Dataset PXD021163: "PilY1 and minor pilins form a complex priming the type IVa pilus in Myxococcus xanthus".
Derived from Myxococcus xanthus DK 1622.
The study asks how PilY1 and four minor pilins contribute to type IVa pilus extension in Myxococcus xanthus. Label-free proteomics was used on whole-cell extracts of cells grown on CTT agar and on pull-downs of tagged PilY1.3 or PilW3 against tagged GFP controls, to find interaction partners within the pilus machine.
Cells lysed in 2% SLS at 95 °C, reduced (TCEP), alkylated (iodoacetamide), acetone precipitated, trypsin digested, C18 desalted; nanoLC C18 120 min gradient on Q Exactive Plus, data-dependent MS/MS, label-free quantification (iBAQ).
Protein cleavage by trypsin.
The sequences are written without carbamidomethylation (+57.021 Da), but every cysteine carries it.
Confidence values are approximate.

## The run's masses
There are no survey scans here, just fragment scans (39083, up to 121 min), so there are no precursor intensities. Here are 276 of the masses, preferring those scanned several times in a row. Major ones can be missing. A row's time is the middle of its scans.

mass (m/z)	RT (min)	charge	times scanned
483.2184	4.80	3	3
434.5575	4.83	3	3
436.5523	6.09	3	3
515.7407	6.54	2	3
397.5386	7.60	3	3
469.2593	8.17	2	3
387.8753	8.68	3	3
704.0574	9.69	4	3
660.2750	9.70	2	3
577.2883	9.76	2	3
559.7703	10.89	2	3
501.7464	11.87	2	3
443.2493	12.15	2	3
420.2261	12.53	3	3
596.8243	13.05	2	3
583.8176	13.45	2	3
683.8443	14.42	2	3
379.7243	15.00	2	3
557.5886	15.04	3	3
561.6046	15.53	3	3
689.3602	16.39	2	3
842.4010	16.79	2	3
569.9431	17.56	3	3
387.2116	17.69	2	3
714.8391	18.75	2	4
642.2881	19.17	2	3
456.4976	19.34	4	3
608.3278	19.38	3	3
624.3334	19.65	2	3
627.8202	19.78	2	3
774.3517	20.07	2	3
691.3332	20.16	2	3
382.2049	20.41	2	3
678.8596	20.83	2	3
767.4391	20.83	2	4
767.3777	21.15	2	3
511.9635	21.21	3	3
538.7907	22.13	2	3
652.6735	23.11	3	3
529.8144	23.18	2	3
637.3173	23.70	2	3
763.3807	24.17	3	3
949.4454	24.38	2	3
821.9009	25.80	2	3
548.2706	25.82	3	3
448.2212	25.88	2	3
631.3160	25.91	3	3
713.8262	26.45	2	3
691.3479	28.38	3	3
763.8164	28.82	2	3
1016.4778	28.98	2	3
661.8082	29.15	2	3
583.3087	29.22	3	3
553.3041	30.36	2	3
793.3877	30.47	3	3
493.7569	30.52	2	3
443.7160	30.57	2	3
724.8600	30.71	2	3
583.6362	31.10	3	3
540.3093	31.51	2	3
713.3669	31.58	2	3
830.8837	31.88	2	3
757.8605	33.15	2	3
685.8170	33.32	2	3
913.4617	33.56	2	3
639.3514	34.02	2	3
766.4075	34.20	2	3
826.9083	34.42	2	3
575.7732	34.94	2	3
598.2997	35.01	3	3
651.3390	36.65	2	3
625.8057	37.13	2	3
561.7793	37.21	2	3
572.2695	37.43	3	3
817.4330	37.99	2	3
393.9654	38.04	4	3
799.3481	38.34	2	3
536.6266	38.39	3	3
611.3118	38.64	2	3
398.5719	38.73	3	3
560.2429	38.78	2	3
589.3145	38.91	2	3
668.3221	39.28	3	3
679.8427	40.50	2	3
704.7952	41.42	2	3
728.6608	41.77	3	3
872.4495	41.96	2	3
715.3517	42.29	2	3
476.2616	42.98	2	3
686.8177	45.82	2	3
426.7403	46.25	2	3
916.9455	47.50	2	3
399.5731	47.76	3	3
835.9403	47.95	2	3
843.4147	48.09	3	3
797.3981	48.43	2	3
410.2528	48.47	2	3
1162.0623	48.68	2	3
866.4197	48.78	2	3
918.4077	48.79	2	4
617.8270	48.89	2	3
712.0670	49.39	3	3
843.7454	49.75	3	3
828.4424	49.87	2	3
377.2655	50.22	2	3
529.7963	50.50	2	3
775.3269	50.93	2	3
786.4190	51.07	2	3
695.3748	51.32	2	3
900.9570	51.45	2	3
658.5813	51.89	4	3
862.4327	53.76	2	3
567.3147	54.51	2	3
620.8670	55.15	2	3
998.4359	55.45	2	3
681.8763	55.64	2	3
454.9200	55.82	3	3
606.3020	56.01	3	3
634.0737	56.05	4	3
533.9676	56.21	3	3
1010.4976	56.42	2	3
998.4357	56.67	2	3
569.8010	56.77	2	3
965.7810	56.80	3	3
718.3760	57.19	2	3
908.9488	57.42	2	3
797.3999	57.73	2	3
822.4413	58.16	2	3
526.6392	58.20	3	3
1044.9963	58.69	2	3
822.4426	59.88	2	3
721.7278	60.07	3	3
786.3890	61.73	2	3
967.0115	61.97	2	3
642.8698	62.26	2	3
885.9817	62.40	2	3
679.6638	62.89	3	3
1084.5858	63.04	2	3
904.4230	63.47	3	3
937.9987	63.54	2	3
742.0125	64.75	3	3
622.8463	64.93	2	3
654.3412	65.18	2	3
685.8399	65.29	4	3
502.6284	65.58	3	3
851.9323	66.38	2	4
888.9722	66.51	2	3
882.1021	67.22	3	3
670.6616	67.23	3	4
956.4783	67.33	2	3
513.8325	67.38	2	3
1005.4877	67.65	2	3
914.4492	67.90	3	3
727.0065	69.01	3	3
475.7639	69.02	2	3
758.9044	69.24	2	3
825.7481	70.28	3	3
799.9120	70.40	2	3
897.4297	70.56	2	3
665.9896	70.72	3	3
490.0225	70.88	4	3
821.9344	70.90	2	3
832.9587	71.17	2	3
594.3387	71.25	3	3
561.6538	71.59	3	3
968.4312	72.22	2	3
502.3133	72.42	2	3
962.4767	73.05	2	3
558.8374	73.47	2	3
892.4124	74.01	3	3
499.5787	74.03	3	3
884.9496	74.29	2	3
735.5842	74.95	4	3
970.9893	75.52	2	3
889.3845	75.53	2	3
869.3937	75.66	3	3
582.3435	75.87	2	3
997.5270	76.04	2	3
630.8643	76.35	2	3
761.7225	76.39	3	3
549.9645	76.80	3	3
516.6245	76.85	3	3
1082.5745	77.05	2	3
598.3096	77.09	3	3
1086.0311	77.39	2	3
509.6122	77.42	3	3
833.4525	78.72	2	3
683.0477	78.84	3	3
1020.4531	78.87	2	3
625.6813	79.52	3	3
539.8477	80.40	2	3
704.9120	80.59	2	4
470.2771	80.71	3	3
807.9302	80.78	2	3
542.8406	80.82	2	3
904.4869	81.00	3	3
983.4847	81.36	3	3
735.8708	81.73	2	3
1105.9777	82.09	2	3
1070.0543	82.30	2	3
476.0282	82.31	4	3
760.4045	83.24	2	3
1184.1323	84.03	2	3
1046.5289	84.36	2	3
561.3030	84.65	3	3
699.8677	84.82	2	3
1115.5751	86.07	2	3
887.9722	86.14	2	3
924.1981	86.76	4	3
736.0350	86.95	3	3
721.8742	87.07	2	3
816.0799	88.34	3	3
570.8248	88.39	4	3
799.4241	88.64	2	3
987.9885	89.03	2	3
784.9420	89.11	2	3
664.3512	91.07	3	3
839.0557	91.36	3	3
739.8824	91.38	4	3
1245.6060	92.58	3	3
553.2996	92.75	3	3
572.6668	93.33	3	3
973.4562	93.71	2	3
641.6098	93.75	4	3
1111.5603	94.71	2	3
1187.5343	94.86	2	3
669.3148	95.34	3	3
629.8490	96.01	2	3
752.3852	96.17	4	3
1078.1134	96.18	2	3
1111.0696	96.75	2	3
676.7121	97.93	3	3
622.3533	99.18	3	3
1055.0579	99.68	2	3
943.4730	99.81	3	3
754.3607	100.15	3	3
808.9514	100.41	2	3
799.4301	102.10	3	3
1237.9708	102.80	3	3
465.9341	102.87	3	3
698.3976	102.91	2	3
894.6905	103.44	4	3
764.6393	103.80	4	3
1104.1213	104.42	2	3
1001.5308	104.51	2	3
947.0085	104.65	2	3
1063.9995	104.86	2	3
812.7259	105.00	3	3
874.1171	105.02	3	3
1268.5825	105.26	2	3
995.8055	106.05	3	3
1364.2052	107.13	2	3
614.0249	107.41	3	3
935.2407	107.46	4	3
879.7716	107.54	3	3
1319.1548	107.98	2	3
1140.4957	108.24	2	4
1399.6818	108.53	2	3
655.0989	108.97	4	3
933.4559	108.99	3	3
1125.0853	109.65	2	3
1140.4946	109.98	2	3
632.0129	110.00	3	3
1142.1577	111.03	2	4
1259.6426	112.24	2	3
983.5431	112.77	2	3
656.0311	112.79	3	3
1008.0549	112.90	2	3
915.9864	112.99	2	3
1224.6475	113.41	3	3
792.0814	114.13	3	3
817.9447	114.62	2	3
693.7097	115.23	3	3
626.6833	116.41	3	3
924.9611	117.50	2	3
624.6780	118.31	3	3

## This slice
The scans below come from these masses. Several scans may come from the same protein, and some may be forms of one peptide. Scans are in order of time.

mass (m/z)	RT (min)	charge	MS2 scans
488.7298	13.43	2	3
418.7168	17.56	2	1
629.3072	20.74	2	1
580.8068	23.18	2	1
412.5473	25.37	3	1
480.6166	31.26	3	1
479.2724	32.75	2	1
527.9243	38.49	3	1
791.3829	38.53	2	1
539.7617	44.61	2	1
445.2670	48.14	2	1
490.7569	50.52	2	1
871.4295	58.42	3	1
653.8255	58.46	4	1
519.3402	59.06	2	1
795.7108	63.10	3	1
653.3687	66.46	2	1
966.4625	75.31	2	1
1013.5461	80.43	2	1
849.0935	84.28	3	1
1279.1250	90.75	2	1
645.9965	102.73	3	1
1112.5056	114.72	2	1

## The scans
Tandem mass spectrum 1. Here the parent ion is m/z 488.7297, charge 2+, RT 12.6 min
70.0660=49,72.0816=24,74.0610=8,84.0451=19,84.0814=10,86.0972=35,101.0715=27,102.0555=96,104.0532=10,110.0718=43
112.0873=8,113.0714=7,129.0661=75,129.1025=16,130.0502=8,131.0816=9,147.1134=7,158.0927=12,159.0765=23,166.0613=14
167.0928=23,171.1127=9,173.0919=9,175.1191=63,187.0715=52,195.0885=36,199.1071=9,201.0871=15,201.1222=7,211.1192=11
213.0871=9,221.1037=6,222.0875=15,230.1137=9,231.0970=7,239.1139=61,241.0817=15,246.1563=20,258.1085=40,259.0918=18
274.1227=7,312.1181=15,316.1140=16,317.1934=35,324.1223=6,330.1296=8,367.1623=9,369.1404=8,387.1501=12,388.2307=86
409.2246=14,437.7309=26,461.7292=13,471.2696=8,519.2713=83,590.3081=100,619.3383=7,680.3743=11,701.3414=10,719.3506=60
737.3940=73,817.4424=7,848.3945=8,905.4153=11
Assignments:
mz,ion
84.0451,E-H2O immonium
101.0715,a2+
102.0555,E immonium
104.0532,M immonium
112.0873,R-NH3 immonium
129.0661,b2+
158.0927,y1-NH3+
159.0765,int(GE-CO)
173.0919,int(EA-CO)
175.1191,y1+
187.0715,int(GE)
201.0871,int(EA)
230.1137,a3+
231.0970,int(EE-CO)
241.0817,int(EE-H2O)
246.1563,y2+
258.1085,b3+
259.0918,int(EE)
274.1227,int(AMA)
312.1181,int(EEA-H2O)
316.1140,int(GEE)
317.1934,y3+
330.1296,int(EEA)
369.1404,b4-H2O+
387.1501,b4+
388.2307,y4+
519.2713,y5+
590.3081,y6+
701.3414,y7-H2O+
719.3506,y7+
848.3945,y8+
905.4153,y9+
Best candidate: AGEEAMAAAR
How sure: very strong
From: Peptidase, M3 (Thimet oligopeptidase) family (MXAN_5836, Q1D050)

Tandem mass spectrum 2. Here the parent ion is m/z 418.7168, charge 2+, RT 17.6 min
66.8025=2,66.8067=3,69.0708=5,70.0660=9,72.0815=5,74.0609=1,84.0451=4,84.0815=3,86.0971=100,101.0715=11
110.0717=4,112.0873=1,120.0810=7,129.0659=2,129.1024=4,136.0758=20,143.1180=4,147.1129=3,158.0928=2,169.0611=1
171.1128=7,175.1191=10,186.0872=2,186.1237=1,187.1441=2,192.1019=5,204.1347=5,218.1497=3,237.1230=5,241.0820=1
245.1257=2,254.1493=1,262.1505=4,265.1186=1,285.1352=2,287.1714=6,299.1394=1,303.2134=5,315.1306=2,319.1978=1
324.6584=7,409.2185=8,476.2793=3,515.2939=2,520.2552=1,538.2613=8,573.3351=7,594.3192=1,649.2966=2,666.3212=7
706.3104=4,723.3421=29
Assignments:
mz,ion
84.0451,E-H2O immonium
86.0971,L/I immonium
101.0715,Q immonium
112.0873,R-NH3 immonium
120.0810,F immonium
143.1180,a2+
158.0928,y1-NH3+
171.1128,b2+
175.1191,y1+
186.0872,int(GQ)
245.1257,y2-NH3+
262.1505,y2+
315.1306,int(GQE)
324.6584,y5-H2O++
409.2185,y3+
520.2552,y4-H2O+
538.2613,y4+
649.2966,y5-NH3+
666.3212,y5+
706.3104,y6-NH3+
723.3421,y6+
Best candidate: IGQEFSR
How sure: very strong
From: Peptidase, M3 (Thimet oligopeptidase) family (MXAN_5836, Q1D050)

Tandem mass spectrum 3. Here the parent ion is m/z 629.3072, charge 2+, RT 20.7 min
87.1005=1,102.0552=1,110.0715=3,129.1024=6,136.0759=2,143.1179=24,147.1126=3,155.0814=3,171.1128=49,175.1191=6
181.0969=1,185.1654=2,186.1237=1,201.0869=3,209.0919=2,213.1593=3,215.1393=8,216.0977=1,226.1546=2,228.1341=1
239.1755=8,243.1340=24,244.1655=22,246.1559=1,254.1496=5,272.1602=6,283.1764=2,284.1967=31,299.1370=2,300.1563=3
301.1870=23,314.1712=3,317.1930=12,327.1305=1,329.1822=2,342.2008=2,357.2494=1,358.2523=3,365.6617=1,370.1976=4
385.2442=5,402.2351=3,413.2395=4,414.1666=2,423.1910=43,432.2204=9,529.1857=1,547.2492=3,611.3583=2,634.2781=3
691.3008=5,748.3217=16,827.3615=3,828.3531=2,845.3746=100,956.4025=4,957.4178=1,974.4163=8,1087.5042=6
Assignments:
mz,ion
102.0552,E immonium
143.1179,a2+
155.0814,int(PG)
171.1128,b2+
175.1191,y1+
185.1654,int(VL-CO)
213.1593,int(VL)
215.1393,int(LE-CO)
243.1340,int(LE)
246.1559,y2+
284.1967,b3+
299.1370,int(PGGS)
317.1930,y3+
342.2008,int(VLE)
365.6617,y8-H2O++
385.2442,a4+
413.2395,b4+
423.1910,y9++
432.2204,y4+
529.1857,int(PGGSDD)
547.2492,y5+
634.2781,y6+
691.3008,y7+
748.3217,y8+
827.3615,y9-H2O+
828.3531,y9-NH3+
845.3746,y9+
956.4025,y10-H2O+
974.4163,y10+
1087.5042,y11+
Best candidate: AVLEPGGSDDAAR
How sure: very strong
From: Peptidase, M3 (Thimet oligopeptidase) family (MXAN_5836, Q1D050)

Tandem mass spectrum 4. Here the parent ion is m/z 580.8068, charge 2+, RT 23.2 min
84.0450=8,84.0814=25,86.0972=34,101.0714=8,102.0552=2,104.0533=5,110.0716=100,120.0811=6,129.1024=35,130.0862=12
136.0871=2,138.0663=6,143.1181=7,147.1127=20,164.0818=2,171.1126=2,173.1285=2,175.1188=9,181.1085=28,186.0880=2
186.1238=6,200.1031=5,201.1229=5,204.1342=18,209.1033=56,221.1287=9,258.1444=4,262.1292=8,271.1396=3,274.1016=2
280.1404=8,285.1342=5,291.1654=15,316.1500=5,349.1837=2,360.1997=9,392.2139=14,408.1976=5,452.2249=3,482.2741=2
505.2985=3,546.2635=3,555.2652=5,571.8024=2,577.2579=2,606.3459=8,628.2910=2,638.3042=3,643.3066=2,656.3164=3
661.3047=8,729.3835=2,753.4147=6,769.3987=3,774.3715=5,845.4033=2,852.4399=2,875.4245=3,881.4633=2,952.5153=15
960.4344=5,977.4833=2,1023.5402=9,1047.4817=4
Assignments:
mz,ion
84.0450,Q-NH3 immonium
84.0814,K-NH3 immonium
86.0972,L/I immonium
101.0714,Q immonium
110.0716,H immonium
120.0811,F immonium
129.1024,y1-H2O+
130.0862,y1-NH3+
147.1127,y1+
181.1085,a2+
186.1238,y2-H2O+
200.1031,int(AQ)
204.1342,y2+
209.1033,b2+
262.1292,b3-H2O+
271.1396,int(AAQ)
280.1404,b3+
291.1654,y3+
392.2139,y4+
408.1976,b4+
505.2985,y5+
555.2652,b5+
571.8024,p-H2O++
606.3459,y6+
638.3042,b6-H2O+
656.3164,b6+
753.4147,y7+
769.3987,b7+
852.4399,b8-H2O+
952.5153,y9+
1023.5402,y10+
Best candidate: HAAQFTLTSGK
How sure: very strong
From: Peptidase, M3 (Thimet oligopeptidase) family (MXAN_5836, Q1D050)
Probable second peptide in the scan: LSDALDADGQR/2 at m/z 580.78, with y1+ 175.1188, b2+ 201.1229, b3+ 316.1500, y3+ 360.1997, y5+ 546.2635, y7+ 774.3715, y9+ 960.4344

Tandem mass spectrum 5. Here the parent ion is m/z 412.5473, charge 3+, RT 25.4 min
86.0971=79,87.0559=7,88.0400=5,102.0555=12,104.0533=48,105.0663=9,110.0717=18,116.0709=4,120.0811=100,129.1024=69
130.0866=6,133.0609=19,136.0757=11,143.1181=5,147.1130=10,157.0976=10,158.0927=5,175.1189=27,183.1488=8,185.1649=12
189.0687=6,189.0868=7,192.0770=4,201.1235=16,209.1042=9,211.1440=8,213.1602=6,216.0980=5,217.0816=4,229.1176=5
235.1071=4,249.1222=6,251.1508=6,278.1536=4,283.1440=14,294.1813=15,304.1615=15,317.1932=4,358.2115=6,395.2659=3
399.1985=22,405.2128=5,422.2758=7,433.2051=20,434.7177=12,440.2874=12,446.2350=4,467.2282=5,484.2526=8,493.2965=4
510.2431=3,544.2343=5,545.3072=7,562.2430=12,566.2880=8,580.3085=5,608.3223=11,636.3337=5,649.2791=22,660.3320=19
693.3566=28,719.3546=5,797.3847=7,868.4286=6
Assignments:
mz,ion
86.0971,L/I immonium
102.0555,E immonium
120.0811,F immonium
158.0927,y1-NH3+
175.1189,y1+
294.1813,b5++
304.1615,y2+
358.2115,int(PLF)
422.2758,b4-H2O+
433.2051,y3+
440.2874,b4+
544.2343,y4-H2O+
562.2430,y4+
649.2791,y5+
Best candidate: KTPLFSEEER
How sure: very strong
From: Phosphopantetheine adenylyltransferase (coaD, Q1D6Z1)

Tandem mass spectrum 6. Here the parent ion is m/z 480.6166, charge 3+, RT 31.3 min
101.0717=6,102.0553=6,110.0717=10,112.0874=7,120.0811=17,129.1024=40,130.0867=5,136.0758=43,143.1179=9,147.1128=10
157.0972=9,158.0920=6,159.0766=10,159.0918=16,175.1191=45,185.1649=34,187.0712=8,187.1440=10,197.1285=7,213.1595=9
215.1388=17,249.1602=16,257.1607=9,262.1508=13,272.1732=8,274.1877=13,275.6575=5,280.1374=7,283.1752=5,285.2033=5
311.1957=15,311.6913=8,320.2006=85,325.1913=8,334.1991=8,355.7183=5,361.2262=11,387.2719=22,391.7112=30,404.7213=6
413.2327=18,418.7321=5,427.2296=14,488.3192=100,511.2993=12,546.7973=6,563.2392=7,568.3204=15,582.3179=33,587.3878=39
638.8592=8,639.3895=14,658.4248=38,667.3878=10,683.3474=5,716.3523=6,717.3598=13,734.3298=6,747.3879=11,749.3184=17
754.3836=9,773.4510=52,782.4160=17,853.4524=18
Assignments:
mz,ion
102.0553,E immonium
112.0874,R-NH3 immonium
129.1024,int(GV-CO)
157.0972,int(GV)
158.0920,y1-NH3+
159.0766,int(EG-CO)
175.1191,y1+
185.1649,int(LV-CO)
187.0712,int(EG)
187.1440,int(TL-CO)
197.1285,int(TL-H2O)
213.1595,int(LV)
215.1388,int(TL)
257.1607,y2-NH3+
274.1877,y2+
275.6575,b5-H2O++
285.2033,b2+
325.1913,b6-H2O++
334.1991,b6++
387.2719,y3+
391.7112,b7++
427.2296,b8++
488.3192,y4+
511.2993,b4+
568.3204,b5+
587.3878,y5+
639.3895,a6+
658.4248,y6+
667.3878,b6+
773.4510,y7+
782.4160,b7+
853.4524,b8+
Best candidate: RKPEGVDAVTLVR
How sure: very strong
From: Peptidase, M3 (Thimet oligopeptidase) family (MXAN_5836, Q1D050)

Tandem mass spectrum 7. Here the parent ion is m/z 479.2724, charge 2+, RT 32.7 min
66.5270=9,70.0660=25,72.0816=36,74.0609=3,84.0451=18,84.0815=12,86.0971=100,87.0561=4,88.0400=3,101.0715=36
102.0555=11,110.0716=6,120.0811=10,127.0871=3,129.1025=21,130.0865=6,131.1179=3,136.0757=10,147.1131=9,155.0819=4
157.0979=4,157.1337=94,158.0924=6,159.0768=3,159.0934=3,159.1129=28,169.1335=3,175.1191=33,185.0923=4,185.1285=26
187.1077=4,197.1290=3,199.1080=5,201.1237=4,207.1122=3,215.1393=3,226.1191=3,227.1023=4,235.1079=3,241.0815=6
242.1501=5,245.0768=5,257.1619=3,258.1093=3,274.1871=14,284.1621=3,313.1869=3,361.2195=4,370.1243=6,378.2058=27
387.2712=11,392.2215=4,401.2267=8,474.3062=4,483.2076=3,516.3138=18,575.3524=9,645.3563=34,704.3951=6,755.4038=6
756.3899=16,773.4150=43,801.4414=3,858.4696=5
Assignments:
mz,ion
72.0816,V immonium
84.0451,E-H2O immonium
86.0971,L/I immonium
101.0715,Q immonium
102.0555,E immonium
157.1337,a2+
158.0924,y1-NH3+
175.1191,y1+
185.1285,b2+
242.1501,int(LQ)
257.1619,y2-NH3+
258.1093,int(QE)
274.1871,y2+
313.1869,b3+
378.2058,y6-H2O++
387.2712,y3+
516.3138,y4+
645.3563,y5+
755.4038,y6-H2O+
756.3899,y6-NH3+
773.4150,y6+
Best candidate: ALQEELVR
How sure: strong
From: Peptidase, M3 (Thimet oligopeptidase) family (MXAN_5836, Q1D050)

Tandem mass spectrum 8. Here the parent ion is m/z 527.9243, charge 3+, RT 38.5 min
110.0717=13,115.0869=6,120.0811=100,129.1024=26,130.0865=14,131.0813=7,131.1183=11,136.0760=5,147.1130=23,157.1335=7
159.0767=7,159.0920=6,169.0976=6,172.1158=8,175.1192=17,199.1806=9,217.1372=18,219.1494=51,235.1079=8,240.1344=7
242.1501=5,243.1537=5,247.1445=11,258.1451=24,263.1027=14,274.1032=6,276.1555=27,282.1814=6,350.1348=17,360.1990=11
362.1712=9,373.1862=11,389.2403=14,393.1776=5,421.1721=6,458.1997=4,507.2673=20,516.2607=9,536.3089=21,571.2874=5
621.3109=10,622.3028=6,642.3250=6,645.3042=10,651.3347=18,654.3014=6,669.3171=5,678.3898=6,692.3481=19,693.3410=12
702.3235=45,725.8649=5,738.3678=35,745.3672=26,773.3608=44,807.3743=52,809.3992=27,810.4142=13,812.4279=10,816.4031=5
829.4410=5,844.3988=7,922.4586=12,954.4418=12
Assignments:
mz,ion
120.0811,F immonium
129.1024,y1-H2O+
130.0865,y1-NH3+
131.0813,int(AS-CO)
147.1130,y1+
159.0767,int(AS)
217.1372,a2+
235.1079,int(DF-CO)
258.1451,y2-H2O+
263.1027,int(DF)
274.1032,int(ASD)
276.1555,y2+
350.1348,int(SDF)
389.2403,y3+
421.1721,int(ASDF)
458.1997,int(RDEG)
516.2607,b4+
536.3089,y4+
645.3042,b5+
651.3347,y5+
669.3171,y12++
702.3235,b6+
725.8649,y13++
738.3678,y6+
745.3672,a7+
773.3608,b7+
809.3992,y7+
816.4031,a8+
844.3988,b8+
Best candidate: MIRDEGAASDFIEK
How sure: very strong
From: Peptidase, M3 (Thimet oligopeptidase) family (MXAN_5836, Q1D050)
Probable second peptide in the scan: VFDANFGQR/2 at m/z 527.26, with y1+ 175.1192, b2+ 247.1445, y3+ 360.1990, b3+ 362.1712, y4+ 507.2673, y5+ 621.3109, y6+ 692.3481, y7+ 807.3743, y8+ 954.4418

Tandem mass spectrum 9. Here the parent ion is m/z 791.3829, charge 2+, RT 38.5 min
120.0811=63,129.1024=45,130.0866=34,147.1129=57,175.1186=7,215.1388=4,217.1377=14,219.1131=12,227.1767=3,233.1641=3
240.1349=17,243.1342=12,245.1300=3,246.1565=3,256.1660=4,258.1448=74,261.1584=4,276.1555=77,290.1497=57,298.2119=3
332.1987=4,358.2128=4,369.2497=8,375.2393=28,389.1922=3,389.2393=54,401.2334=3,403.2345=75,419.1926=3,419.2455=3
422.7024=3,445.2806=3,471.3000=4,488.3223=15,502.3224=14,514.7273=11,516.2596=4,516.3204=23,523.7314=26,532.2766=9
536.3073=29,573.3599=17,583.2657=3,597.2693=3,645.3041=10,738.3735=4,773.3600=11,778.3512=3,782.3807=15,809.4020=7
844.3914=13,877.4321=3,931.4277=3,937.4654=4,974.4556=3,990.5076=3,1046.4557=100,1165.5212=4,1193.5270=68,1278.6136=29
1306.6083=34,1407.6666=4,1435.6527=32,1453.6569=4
Same neutral mass as scan 8, in a different charge state and at about the same time. Shared peaks include scan 8's b7+, b8+, y1+, y2+, y3+, y4+, y6+ and y7+.
Assignments:
mz,ion
120.0811,F immonium
129.1024,y1-H2O+
130.0866,y1-NH3+
147.1129,y1+
215.1388,int(IE-CO)
217.1377,a2+
233.1641,int(FI-CO)
243.1342,int(IE)
245.1300,b2+
258.1448,y2-H2O+
261.1584,int(FI)
276.1555,y2+
389.2393,y3+
401.2334,b3+
422.7024,b8++
514.7273,b10-H2O++
516.2596,b4+
523.7314,b10++
536.3073,y4+
597.2693,b11++
645.3041,b5+
738.3735,y6+
773.3600,b7+
782.3807,p-H2O++
809.4020,y7+
844.3914,b8+
931.4277,b9+
937.4654,y9+
1046.4557,b10+
1193.5270,b11+
1278.6136,a12+
1306.6083,b12+
1435.6527,b13+
Best candidate: MIRDEGAASDFIEK
How sure: very strong
From: Peptidase, M3 (Thimet oligopeptidase) family (MXAN_5836, Q1D050)

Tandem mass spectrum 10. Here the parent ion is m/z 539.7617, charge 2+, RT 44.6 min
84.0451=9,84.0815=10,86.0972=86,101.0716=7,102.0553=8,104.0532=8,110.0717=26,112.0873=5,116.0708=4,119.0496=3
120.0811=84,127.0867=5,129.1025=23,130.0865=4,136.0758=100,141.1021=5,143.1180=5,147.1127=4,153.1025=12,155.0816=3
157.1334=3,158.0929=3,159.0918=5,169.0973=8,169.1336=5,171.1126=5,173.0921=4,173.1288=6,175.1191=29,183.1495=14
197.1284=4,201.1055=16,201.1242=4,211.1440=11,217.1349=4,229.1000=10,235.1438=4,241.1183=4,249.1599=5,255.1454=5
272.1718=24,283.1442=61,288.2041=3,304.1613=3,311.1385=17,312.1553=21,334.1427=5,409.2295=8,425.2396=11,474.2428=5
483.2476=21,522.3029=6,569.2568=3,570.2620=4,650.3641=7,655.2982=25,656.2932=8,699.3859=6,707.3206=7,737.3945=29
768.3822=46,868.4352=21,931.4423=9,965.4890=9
Assignments:
mz,ion
86.0972,L/I immonium
104.0532,M immonium
110.0717,H immonium
112.0873,R-NH3 immonium
120.0811,F immonium
136.0758,Y immonium
158.0929,y1-NH3+
175.1191,y1+
255.1454,y2-NH3+
272.1718,y2+
283.1442,a2+
311.1385,b2+
409.2295,y3+
655.2982,y5+
768.3822,y6+
931.4423,y7+
Best candidate: FYLDMHPR
How sure: very strong
From: Peptidase, M3 (Thimet oligopeptidase) family (MXAN_5836, Q1D050)
Probable second peptide in the scan: LPMSQAYLR/2 at m/z 539.79, with b2+ 211.1440, y2+ 288.2041, y4+ 522.3029, y5+ 650.3641, y6+ 737.3945, y7+ 868.4352, y8+ 965.4890

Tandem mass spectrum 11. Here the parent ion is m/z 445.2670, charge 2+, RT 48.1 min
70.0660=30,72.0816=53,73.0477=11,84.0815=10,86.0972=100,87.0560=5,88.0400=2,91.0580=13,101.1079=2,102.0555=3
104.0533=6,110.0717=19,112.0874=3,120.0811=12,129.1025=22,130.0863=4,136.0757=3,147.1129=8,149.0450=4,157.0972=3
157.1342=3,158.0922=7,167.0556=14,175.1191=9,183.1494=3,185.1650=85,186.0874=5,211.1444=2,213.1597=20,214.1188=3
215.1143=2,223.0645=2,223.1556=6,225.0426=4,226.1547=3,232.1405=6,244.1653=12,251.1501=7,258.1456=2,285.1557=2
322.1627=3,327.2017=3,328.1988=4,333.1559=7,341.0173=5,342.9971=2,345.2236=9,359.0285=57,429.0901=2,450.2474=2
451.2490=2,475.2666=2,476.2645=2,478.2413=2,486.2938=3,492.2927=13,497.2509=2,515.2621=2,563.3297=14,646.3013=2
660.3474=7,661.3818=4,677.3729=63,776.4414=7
Assignments:
mz,ion
72.0816,V immonium
86.0972,L/I immonium
87.0560,N immonium
112.0874,R-NH3 immonium
120.0811,F immonium
158.0922,y1-NH3+
175.1191,y1+
185.1650,a2+
186.0874,int(NA)
213.1597,b2+
214.1188,int(VN)
215.1143,y2-NH3+
232.1405,y2+
285.1557,int(VNA)
327.2017,b3+
328.1988,y3-NH3+
333.1559,int(NAF)
345.2236,y3+
475.2666,y4-NH3+
492.2927,y4+
563.3297,y5+
660.3474,y6-NH3+
677.3729,y6+
776.4414,y7+
Best candidate: LVNAFLGR
How sure: very strong
From: Peptidase, M3 (Thimet oligopeptidase) family (MXAN_5836, Q1D050)

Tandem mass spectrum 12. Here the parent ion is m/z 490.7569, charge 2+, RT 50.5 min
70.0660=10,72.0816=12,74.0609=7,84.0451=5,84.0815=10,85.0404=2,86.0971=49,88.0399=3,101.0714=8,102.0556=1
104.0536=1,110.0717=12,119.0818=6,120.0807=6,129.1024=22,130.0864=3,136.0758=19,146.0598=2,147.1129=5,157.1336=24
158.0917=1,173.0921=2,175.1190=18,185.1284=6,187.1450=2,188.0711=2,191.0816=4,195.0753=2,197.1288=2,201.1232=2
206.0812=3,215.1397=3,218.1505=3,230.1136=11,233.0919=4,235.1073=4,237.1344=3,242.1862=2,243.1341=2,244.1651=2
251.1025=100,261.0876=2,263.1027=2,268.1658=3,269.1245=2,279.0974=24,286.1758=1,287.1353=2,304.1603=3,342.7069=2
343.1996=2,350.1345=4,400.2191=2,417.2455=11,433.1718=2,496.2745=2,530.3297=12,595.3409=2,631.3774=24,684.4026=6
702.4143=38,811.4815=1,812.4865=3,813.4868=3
Assignments:
mz,ion
74.0609,T immonium
84.0451,E-H2O immonium
86.0971,L/I immonium
88.0399,a1+
102.0556,E immonium
136.0758,Y immonium
158.0917,y1-NH3+
173.0921,int(AT)
175.1190,y1+
187.1450,int(TL-CO)
197.1288,int(TL-H2O)
215.1397,int(TL)
235.1073,int(YA)
243.1341,int(LE)
251.1025,a2+
261.0876,b2-H2O+
268.1658,int(ATL-H2O)
279.0974,b2+
286.1758,int(ATL)
287.1353,y2-NH3+
304.1603,y2+
342.7069,y6-H2O++
343.1996,y6-NH3++
350.1345,b3+
400.2191,y3-NH3+
417.2455,y3+
433.1718,b4-H2O+
530.3297,y4+
631.3774,y5+
684.4026,y6-H2O+
702.4143,y6+
Best candidate: DYATLLER
How sure: very strong
From: Peptidase, M3 (Thimet oligopeptidase) family (MXAN_5836, Q1D050)

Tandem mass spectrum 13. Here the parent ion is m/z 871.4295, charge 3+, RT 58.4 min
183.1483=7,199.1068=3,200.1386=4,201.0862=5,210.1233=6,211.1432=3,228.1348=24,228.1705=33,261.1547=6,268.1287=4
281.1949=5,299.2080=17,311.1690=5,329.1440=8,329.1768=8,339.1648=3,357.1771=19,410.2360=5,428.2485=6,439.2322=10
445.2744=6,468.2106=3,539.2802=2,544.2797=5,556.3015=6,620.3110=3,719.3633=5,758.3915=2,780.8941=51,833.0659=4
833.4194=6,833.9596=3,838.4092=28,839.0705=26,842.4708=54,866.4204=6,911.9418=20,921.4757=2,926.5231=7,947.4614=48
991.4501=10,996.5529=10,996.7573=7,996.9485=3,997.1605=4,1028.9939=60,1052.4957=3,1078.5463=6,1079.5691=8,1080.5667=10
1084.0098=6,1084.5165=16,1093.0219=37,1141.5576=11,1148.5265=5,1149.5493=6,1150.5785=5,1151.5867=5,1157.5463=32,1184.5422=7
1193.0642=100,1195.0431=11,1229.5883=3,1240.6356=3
Assignments:
mz,ion
200.1386,int(KA)
201.0862,int(AE)
211.1432,b2-NH3+
228.1348,int(QV)
228.1705,b2+
281.1949,b3-H2O+
299.2080,b3+
329.1440,int(AEQ)
410.2360,b4-H2O+
428.2485,b4+
439.2322,y3+
539.2802,b5-NH3+
556.3015,b5+
719.3633,b6+
780.8941,y12++
838.4092,y13++
911.9418,y14++
947.4614,y15++
991.4501,y7+
1028.9939,y16++
1052.4957,b9+
1084.0098,y17-H2O++
1084.5165,y17-NH3++
1093.0219,y17++
1148.5265,y18-H2O++
1157.5463,y18++
1184.5422,y19-NH3++
1193.0642,y19++
1229.5883,y9-NH3+
Best candidate: VKAEQYAFDSQVVRPYYEYTR
How sure: very strong
From: Peptidase, M3 (Thimet oligopeptidase) family (MXAN_5836, Q1D050)

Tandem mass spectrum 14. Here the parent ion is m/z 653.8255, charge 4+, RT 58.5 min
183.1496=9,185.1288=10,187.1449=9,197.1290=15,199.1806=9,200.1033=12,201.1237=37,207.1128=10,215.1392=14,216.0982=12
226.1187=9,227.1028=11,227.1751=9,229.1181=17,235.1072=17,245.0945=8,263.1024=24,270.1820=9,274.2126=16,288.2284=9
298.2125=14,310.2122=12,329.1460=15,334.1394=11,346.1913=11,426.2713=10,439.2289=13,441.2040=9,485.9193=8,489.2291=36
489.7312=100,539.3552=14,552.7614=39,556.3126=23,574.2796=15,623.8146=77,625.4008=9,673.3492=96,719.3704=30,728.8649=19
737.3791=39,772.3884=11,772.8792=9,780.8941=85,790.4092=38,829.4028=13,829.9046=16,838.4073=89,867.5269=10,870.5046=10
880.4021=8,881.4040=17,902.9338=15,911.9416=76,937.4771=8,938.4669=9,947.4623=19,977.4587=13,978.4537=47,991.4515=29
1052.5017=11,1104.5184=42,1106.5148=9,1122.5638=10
Same neutral mass as scan 13, at another charge and at about the same time. Recurring here: scan 13's b6+, b9+, y3+, y7+, y12++, y13++, y14++ and y15++.
Assignments:
mz,ion
207.1128,int(YA-CO)
216.0982,int(SQ)
235.1072,int(YA)
263.1024,int(FD)
329.1460,int(AEQ)
334.1394,int(AFD)
439.2289,y3+
556.3126,b5+
574.2796,y8++
623.8146,y9++
673.3492,y10++
719.3704,b6+
728.8649,y11-NH3++
737.3791,y11++
780.8941,y12++
790.4092,b7+
829.4028,y13-H2O++
829.9046,y13-H2O++ isotope
838.4073,y13++
902.9338,y14-H2O++
911.9416,y14++
937.4771,b8+
947.4623,y15++
991.4515,y7+
1052.5017,b9+
Best candidate: VKAEQYAFDSQVVRPYYEYTR
How sure: very strong
From: Peptidase, M3 (Thimet oligopeptidase) family (MXAN_5836, Q1D050)

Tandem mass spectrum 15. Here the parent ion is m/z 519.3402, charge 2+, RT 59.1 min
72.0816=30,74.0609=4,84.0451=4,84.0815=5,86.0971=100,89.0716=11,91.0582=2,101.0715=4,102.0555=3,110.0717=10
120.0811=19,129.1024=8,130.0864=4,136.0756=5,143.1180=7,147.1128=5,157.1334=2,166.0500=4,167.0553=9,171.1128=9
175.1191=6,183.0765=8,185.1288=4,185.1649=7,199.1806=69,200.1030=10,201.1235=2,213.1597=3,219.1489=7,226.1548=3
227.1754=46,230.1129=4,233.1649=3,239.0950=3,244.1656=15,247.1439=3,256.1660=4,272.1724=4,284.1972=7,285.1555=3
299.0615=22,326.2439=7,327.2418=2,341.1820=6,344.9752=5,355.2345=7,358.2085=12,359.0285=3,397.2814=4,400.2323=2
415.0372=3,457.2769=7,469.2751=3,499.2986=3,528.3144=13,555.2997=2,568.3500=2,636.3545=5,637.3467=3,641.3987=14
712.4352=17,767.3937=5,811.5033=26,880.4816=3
Assignments:
mz,ion
72.0816,V immonium
84.0815,K-NH3 immonium
86.0971,L/I immonium
129.1024,y1-H2O+
130.0864,y1-NH3+
143.1180,int(VA-CO)
147.1128,y1+
157.1334,int(AI-CO)
171.1128,int(VA)
185.1288,int(AI)
185.1649,int(IV-CO)
199.1806,a2+
213.1597,int(IV)
226.1548,y2-H2O+
227.1754,b2+
244.1656,y2+
256.1660,int(AIA)
284.1972,int(IVA)
285.1555,int(AVN)
326.2439,b3+
341.1820,y3-NH3+
355.2345,int(VAIA)
358.2085,y3+
397.2814,b4+
457.2769,y4+
528.3144,y5+
641.3987,y6+
712.4352,y7+
811.5033,y8+
Best candidate: LIVAIAVNPK
How sure: very strong
From: Phosphopantetheine adenylyltransferase (coaD, Q1D6Z1)
Probable second peptide in the scan: AQFVTQLMHVQPR/3 at m/z 518.95, with y1+ 175.1191, b2+ 200.1030, y2+ 272.1724, y3+ 400.2323, y4+ 499.2986, y5+ 636.3545, y6+ 767.3937, y7+ 880.4816

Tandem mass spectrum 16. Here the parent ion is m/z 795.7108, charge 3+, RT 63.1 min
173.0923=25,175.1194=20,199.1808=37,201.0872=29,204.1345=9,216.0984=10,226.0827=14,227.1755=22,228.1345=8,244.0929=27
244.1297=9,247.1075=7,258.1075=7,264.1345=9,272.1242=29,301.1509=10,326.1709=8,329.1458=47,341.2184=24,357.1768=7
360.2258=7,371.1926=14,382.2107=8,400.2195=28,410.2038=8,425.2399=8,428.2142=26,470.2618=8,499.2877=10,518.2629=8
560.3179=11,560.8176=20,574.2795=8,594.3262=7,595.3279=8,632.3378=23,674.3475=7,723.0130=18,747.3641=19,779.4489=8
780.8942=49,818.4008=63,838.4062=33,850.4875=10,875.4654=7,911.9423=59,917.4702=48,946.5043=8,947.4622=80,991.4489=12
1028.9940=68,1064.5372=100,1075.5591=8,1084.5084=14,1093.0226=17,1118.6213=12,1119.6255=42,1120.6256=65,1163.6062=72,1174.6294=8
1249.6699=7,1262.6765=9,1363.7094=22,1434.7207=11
Relative to scan 13, this peptide measures about 227.16 Da lighter. Recurring here: that scan's y7+, y12++, y13++, y14++, y15++, y16++ and y17++. Shifted by that mass: scan 13's b4+ to 201.0872 (b2+ here), b5+ to 329.1458 (b3+ here).
Assignments:
mz,ion
173.0923,a2+
175.1194,y1+
201.0872,b2+
301.1509,a3+
329.1458,b3+
574.2795,y8++
780.8942,y12++
838.4062,y13++
911.9423,y14++
947.4622,y15++
991.4489,y7+
1028.9940,y16++
1084.5084,y17-NH3++
1093.0226,y17++
Best candidate: AEQYAFDSQVVRPYYEYTR
How sure: very strong
From: Peptidase, M3 (Thimet oligopeptidase) family (MXAN_5836, Q1D050)
Probable second peptide in the scan: GVDGVVFVADSQIER/2 at m/z 795.91, with b3+ 272.1242, b5+ 428.2142, y5+ 632.3378, b7+ 674.3475, y6+ 747.3641, y7+ 818.4008, y8+ 917.4702, y9+ 1064.5372, y10+ 1163.6062, y11+ 1262.6765, y13+ 1434.7207

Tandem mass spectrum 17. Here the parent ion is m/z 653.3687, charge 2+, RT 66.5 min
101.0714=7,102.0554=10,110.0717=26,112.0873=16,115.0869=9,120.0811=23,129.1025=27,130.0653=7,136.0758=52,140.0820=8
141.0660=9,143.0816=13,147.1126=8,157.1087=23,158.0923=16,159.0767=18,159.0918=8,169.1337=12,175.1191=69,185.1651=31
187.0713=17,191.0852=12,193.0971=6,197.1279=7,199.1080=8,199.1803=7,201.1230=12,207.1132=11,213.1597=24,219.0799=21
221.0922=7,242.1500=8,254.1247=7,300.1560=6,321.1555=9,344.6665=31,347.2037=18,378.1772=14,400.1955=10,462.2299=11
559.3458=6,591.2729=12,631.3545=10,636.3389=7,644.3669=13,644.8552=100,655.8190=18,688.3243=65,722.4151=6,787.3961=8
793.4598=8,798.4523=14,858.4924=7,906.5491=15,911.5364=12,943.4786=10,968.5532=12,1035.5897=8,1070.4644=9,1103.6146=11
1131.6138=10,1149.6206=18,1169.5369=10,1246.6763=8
Assignments:
mz,ion
102.0554,E immonium
112.0873,R-NH3 immonium
136.0758,Y immonium
157.1087,y1-H2O+
158.0923,y1-NH3+
175.1191,y1+
254.1247,b2-NH3+
321.1555,y2-NH3+
378.1772,y3-NH3+
400.1955,b3+
644.3669,p-H2O++
644.8552,p-NH3++
722.4151,y6+
793.4598,y7+
798.4523,b7+
906.5491,y8+
911.5364,b8+
968.5532,b9+
1035.5897,y9+
1131.6138,b10+
1149.6206,y10+
Best candidate: RNELATLLGYR
How sure: very strong
From: Peptidase, M3 (Thimet oligopeptidase) family (MXAN_5836, Q1D050)
Probable second peptide in the scan: GELQFDHWGVVPEDTAR/3 at m/z 652.65, with b2+ 187.0713, b3+ 300.1560, y3+ 347.2037, y4+ 462.2299, y5+ 591.2729, y6+ 688.3243, y7+ 787.3961, b10+ 1169.5369

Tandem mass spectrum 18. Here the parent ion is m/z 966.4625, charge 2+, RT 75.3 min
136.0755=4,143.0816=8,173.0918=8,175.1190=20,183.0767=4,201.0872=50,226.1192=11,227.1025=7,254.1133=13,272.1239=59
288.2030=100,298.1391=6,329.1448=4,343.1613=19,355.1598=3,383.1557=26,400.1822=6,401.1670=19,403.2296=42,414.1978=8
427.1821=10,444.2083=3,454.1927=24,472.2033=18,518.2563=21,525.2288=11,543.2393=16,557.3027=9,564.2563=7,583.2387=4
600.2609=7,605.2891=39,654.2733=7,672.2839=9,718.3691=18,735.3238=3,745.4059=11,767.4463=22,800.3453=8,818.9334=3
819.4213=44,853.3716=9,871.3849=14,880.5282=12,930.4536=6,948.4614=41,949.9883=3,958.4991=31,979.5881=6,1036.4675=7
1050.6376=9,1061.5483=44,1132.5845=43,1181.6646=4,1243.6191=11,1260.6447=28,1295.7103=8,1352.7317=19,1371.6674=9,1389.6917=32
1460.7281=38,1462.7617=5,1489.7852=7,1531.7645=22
Assignments:
mz,ion
143.0816,int(AA)
173.0918,a2+
175.1190,y1+
183.0767,b2-H2O+
201.0872,b2+
254.1133,b3-H2O+
272.1239,b3+
288.2030,y2+
329.1448,int(AEQ)
343.1613,int(AAEA)
383.1557,b4-H2O+
400.1822,int(AAEQ)
401.1670,b4+
403.2296,y3+
444.2083,a5+
454.1927,b5-H2O+
472.2033,b5+
518.2563,y4+
525.2288,b6-H2O+
543.2393,b6+
605.2891,y5+
654.2733,b7-H2O+
672.2839,b7+
718.3691,y6+
800.3453,b8+
819.4213,y7+
853.3716,b9-H2O+
871.3849,b9+
930.4536,y8-H2O+
948.4614,y8+
1061.5483,y9+
1132.5845,y10+
1243.6191,y11-NH3+
1260.6447,y11+
1371.6674,y12-H2O+
1389.6917,y12+
1460.7281,y13+
1531.7645,y14+
Best candidate: EAAEAAEQALETLSN[+0.9840]DIR
How sure: very strong
From: Peptidase, M3 (Thimet oligopeptidase) family (MXAN_5836, Q1D050)

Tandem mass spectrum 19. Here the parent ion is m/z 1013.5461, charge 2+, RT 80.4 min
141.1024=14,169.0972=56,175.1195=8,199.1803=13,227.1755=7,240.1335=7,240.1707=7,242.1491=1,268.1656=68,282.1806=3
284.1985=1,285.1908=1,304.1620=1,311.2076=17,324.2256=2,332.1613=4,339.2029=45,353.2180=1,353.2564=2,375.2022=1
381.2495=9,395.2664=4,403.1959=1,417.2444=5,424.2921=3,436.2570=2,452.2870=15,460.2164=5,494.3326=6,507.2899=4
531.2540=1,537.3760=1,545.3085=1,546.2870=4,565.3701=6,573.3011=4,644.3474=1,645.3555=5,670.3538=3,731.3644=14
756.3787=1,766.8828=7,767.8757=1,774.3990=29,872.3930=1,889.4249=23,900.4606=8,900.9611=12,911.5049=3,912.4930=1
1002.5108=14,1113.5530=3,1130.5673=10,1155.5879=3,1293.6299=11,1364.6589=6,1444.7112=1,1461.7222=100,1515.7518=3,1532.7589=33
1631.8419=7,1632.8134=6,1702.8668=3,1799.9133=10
Assignments: none made
Best candidate: unidentified

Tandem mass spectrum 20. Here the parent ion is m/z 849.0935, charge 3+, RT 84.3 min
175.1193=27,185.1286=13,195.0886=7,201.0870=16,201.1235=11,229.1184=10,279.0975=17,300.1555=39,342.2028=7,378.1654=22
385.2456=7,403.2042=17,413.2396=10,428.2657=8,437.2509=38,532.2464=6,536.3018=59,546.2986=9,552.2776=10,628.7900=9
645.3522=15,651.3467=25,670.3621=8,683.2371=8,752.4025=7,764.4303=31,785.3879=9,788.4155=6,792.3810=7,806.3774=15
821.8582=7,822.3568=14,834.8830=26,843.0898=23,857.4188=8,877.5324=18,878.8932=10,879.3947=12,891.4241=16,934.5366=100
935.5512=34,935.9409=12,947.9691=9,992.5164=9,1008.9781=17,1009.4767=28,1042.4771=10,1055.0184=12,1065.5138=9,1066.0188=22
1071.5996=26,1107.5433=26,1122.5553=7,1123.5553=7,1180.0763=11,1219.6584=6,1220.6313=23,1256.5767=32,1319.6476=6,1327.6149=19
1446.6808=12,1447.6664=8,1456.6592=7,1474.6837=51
Assignments:
mz,ion
175.1193,y1+
195.0886,int(HG)
201.0870,b2+
201.1235,int(VE-CO)
229.1184,int(VE)
279.0975,int(DY)
300.1555,b3+
378.1654,int(VDY)
437.2509,y3+
536.3018,y9++
552.2776,y4+
628.7900,b11++
645.3522,y11++
651.3467,y5+
752.4025,y13++
764.4303,y6+
806.3774,b14++
834.8830,b15++
843.0898,p-H2O+++
891.4241,b16++
934.5366,y8+
947.9691,b17++
1042.4771,b9+
1055.0184,b19++
1071.5996,y9+
1123.5553,y19++
1256.5767,b11+
1327.6149,b12+
1446.6808,a13+
1456.6592,b13-H2O+
1474.6837,b13+
Best candidate: EAVQDDRVEVDAFHGLLVDYVR
How sure: very strong
From: Phosphopantetheine adenylyltransferase (coaD, Q1D6Z1)

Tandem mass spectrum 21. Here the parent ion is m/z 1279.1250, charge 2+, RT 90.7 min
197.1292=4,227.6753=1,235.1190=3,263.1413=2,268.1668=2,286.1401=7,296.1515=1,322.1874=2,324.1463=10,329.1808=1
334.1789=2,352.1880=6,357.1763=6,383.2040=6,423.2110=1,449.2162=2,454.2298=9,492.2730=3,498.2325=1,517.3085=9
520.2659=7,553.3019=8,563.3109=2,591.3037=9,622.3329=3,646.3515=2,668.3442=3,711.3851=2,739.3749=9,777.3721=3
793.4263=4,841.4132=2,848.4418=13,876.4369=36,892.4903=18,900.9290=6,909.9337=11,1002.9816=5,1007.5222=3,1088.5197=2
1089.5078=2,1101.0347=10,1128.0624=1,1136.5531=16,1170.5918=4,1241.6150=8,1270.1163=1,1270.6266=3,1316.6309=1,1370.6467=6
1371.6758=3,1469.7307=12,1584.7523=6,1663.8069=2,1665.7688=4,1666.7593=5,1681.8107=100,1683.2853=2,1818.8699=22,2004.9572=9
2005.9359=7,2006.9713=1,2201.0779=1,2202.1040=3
Assignments:
mz,ion
197.1292,int(PV)
235.1190,int(HP)
268.1668,int(APV)
286.1401,b3+
296.1515,int(WH-CO)
324.1463,int(WH)
329.1808,a4+
357.1763,b4+
449.2162,int(HPDV)
454.2298,b5+
517.3085,y5+
520.2659,int(PVWH)
553.3019,b6+
646.3515,y6+
711.3851,a7+
739.3749,b7+
793.4263,y7+
841.4132,y15++
848.4418,a8+
876.4369,b8+
892.4903,y8+
900.9290,y16-H2O++
909.9337,y16++
1002.9816,y17++
1007.5222,y9+
1088.5197,b10+
1101.0347,y19++
1128.0624,y20-NH3++
1136.5531,y20++
1170.5918,y10+
1241.6150,y11+
1270.1163,p-H2O++
1270.6266,p-NH3++
1316.6309,b12+
1370.6467,y12+
1469.7307,y13+
1584.7523,y14+
1663.8069,y15-H2O+
1665.7688,b15+
1666.7593,b15+ isotope
1681.8107,y15+
1818.8699,y16+
2004.9572,y17+
2201.0779,y19+
Best candidate: VADAPVWHPDVEAYDVFEGATLR
How sure: very strong
From: Peptidase, M3 (Thimet oligopeptidase) family (MXAN_5836, Q1D050)

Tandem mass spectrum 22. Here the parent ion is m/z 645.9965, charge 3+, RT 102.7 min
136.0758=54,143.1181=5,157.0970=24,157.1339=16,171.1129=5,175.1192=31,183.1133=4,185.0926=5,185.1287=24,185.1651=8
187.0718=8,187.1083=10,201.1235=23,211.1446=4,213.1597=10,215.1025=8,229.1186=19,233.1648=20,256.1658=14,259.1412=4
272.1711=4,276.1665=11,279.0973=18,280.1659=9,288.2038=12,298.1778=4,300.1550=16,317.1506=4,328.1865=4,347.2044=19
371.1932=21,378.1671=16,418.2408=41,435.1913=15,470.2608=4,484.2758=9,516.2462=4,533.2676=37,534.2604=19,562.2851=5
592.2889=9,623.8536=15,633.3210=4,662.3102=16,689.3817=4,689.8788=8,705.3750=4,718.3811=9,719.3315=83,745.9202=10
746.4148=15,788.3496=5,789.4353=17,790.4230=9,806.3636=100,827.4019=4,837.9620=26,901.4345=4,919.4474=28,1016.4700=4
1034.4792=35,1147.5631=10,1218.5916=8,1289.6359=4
Assignments:
mz,ion
136.0758,Y immonium
157.0970,b2+
157.1339,int(LA-CO)
175.1192,y1+
183.1133,int(LS-H2O)
185.1287,int(LA)
185.1651,int(VL-CO)
187.0718,int(GE)
187.1083,int(DV-CO)
201.1235,int(LS)
213.1597,int(VL)
215.1025,int(DV)
229.1186,int(LD)
256.1658,int(LAA)
259.1412,y2-NH3+
276.1665,y2+
279.0973,int(YD)
300.1550,int(ALD)
328.1865,int(DVL)
347.2044,y3+
371.1932,int(AALD)
378.1671,int(VYD)
418.2408,y4+
435.1913,b4+
516.2462,b5-H2O+
533.2676,y5+
534.2604,b5+
662.3102,y6+
718.3811,b7+
719.3315,y7+
788.3496,y8-H2O+
806.3636,y8+
901.4345,y9-H2O+
919.4474,y9+
1016.4700,y10-H2O+
1034.4792,y10+
1147.5631,y11+
1218.5916,y12+
1289.6359,y13+
Best candidate: GVYDVLAALDLSGEDAATR
How sure: very strong
From: Peptidase, M3 (Thimet oligopeptidase) family (MXAN_5836, Q1D050)

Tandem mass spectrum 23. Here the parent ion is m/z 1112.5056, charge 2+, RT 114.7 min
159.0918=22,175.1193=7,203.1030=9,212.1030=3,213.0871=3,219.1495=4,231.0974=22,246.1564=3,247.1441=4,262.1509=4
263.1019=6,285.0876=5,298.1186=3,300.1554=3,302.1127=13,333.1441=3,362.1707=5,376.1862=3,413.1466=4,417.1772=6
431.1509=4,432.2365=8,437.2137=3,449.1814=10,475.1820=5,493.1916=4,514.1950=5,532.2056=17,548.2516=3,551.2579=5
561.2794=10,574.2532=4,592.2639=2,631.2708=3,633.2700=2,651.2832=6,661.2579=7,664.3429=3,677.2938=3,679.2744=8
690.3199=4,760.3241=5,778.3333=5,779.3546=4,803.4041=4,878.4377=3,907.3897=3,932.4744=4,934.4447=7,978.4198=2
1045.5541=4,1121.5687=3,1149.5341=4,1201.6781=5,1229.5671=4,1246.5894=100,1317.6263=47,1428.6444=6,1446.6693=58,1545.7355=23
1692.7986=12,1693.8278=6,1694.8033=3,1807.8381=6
Assignments:
mz,ion
159.0918,W immonium
175.1193,y1+
203.1030,a2+
213.0871,b2-H2O+
219.1495,int(FV-CO)
231.0974,b2+
246.1564,y2+
247.1441,int(FV)
263.1019,int(DF)
300.1554,int(VEA)
302.1127,int(WD)
362.1707,int(DFV)
376.1862,int(FVE)
417.1772,b3+
432.2365,y3+
449.1814,int(WDF)
514.1950,b4-H2O+
532.2056,b4+
548.2516,int(WDFV)
561.2794,y4+
661.2579,b5-H2O+
679.2744,b5+
690.3199,y5+
760.3241,b6-H2O+
778.3333,b6+
803.4041,y6+
907.3897,b7+
934.4447,y7+
978.4198,b8+
1149.5341,y9+
1229.5671,y10-NH3+
1246.5894,y10+
1317.6263,y11+
1446.6693,y12+
1545.7355,y13+
1692.7986,y14+
1807.8381,y15+
Best candidate: TEWDFVEAPSQMLEEWAR
How sure: very strong
From: Peptidase, M3 (Thimet oligopeptidase) family (MXAN_5836, Q1D050)

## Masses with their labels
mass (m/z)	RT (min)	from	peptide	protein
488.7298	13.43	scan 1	AGEEAMAAAR	Peptidase, M3 (Thimet oligopeptidase) family (Q1D050)
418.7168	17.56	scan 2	IGQEFSR	Peptidase, M3 (Thimet oligopeptidase) family (Q1D050)
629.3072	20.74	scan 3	AVLEPGGSDDAAR	Peptidase, M3 (Thimet oligopeptidase) family (Q1D050)
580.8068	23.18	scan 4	HAAQFTLTSGK	Peptidase, M3 (Thimet oligopeptidase) family (Q1D050)
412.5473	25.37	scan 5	KTPLFSEEER	coaD
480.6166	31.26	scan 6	RKPEGVDAVTLVR	Peptidase, M3 (Thimet oligopeptidase) family (Q1D050)
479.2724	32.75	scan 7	ALQEELVR	Peptidase, M3 (Thimet oligopeptidase) family (Q1D050)
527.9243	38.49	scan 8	MIRDEGAASDFIEK	Peptidase, M3 (Thimet oligopeptidase) family (Q1D050)
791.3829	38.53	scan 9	MIRDEGAASDFIEK	Peptidase, M3 (Thimet oligopeptidase) family (Q1D050)
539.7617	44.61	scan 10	FYLDMHPR	Peptidase, M3 (Thimet oligopeptidase) family (Q1D050)
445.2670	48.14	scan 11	LVNAFLGR	Peptidase, M3 (Thimet oligopeptidase) family (Q1D050)
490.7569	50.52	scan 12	DYATLLER	Peptidase, M3 (Thimet oligopeptidase) family (Q1D050)
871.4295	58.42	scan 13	VKAEQYAFDSQVVRPYYEYTR	Peptidase, M3 (Thimet oligopeptidase) family (Q1D050)
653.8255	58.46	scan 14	VKAEQYAFDSQVVRPYYEYTR	Peptidase, M3 (Thimet oligopeptidase) family (Q1D050)
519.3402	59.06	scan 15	LIVAIAVNPK	coaD
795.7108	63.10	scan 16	AEQYAFDSQVVRPYYEYTR	Peptidase, M3 (Thimet oligopeptidase) family (Q1D050)
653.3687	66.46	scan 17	RNELATLLGYR	Peptidase, M3 (Thimet oligopeptidase) family (Q1D050)
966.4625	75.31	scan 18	EAAEAAEQALETLSN[+0.9840]DIR	Peptidase, M3 (Thimet oligopeptidase) family (Q1D050)
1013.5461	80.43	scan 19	unlabelled	-
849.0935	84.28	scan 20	EAVQDDRVEVDAFHGLLVDYVR	coaD
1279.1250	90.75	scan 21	VADAPVWHPDVEAYDVFEGATLR	Peptidase, M3 (Thimet oligopeptidase) family (Q1D050)
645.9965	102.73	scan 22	GVYDVLAALDLSGEDAATR	Peptidase, M3 (Thimet oligopeptidase) family (Q1D050)
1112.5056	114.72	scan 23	TEWDFVEAPSQMLEEWAR	Peptidase, M3 (Thimet oligopeptidase) family (Q1D050)

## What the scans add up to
- Scans 1, 2, 3, 4, 6, 7, 8, 9, 10, 11, 12, 13, 14, 16, 17, 18, 21, 22 and 23: 17 peptides of Peptidase, M3 (Thimet oligopeptidase) family (MXAN_5836, Q1D050). These scans cover residues 60-69, 119-136, 140-158, 185-199, 282-292, 303-316, 328-335, 358-378, 398-420, 423-430, 436-446, 504-521, 575-587 and 652-672 of its 687 residues.
- Scans 5, 15 and 20: 3 peptides of Phosphopantetheine adenylyltransferase (coaD, Q1D6Z1). These scans cover residues 31-50 and 56-77 of its 160 residues.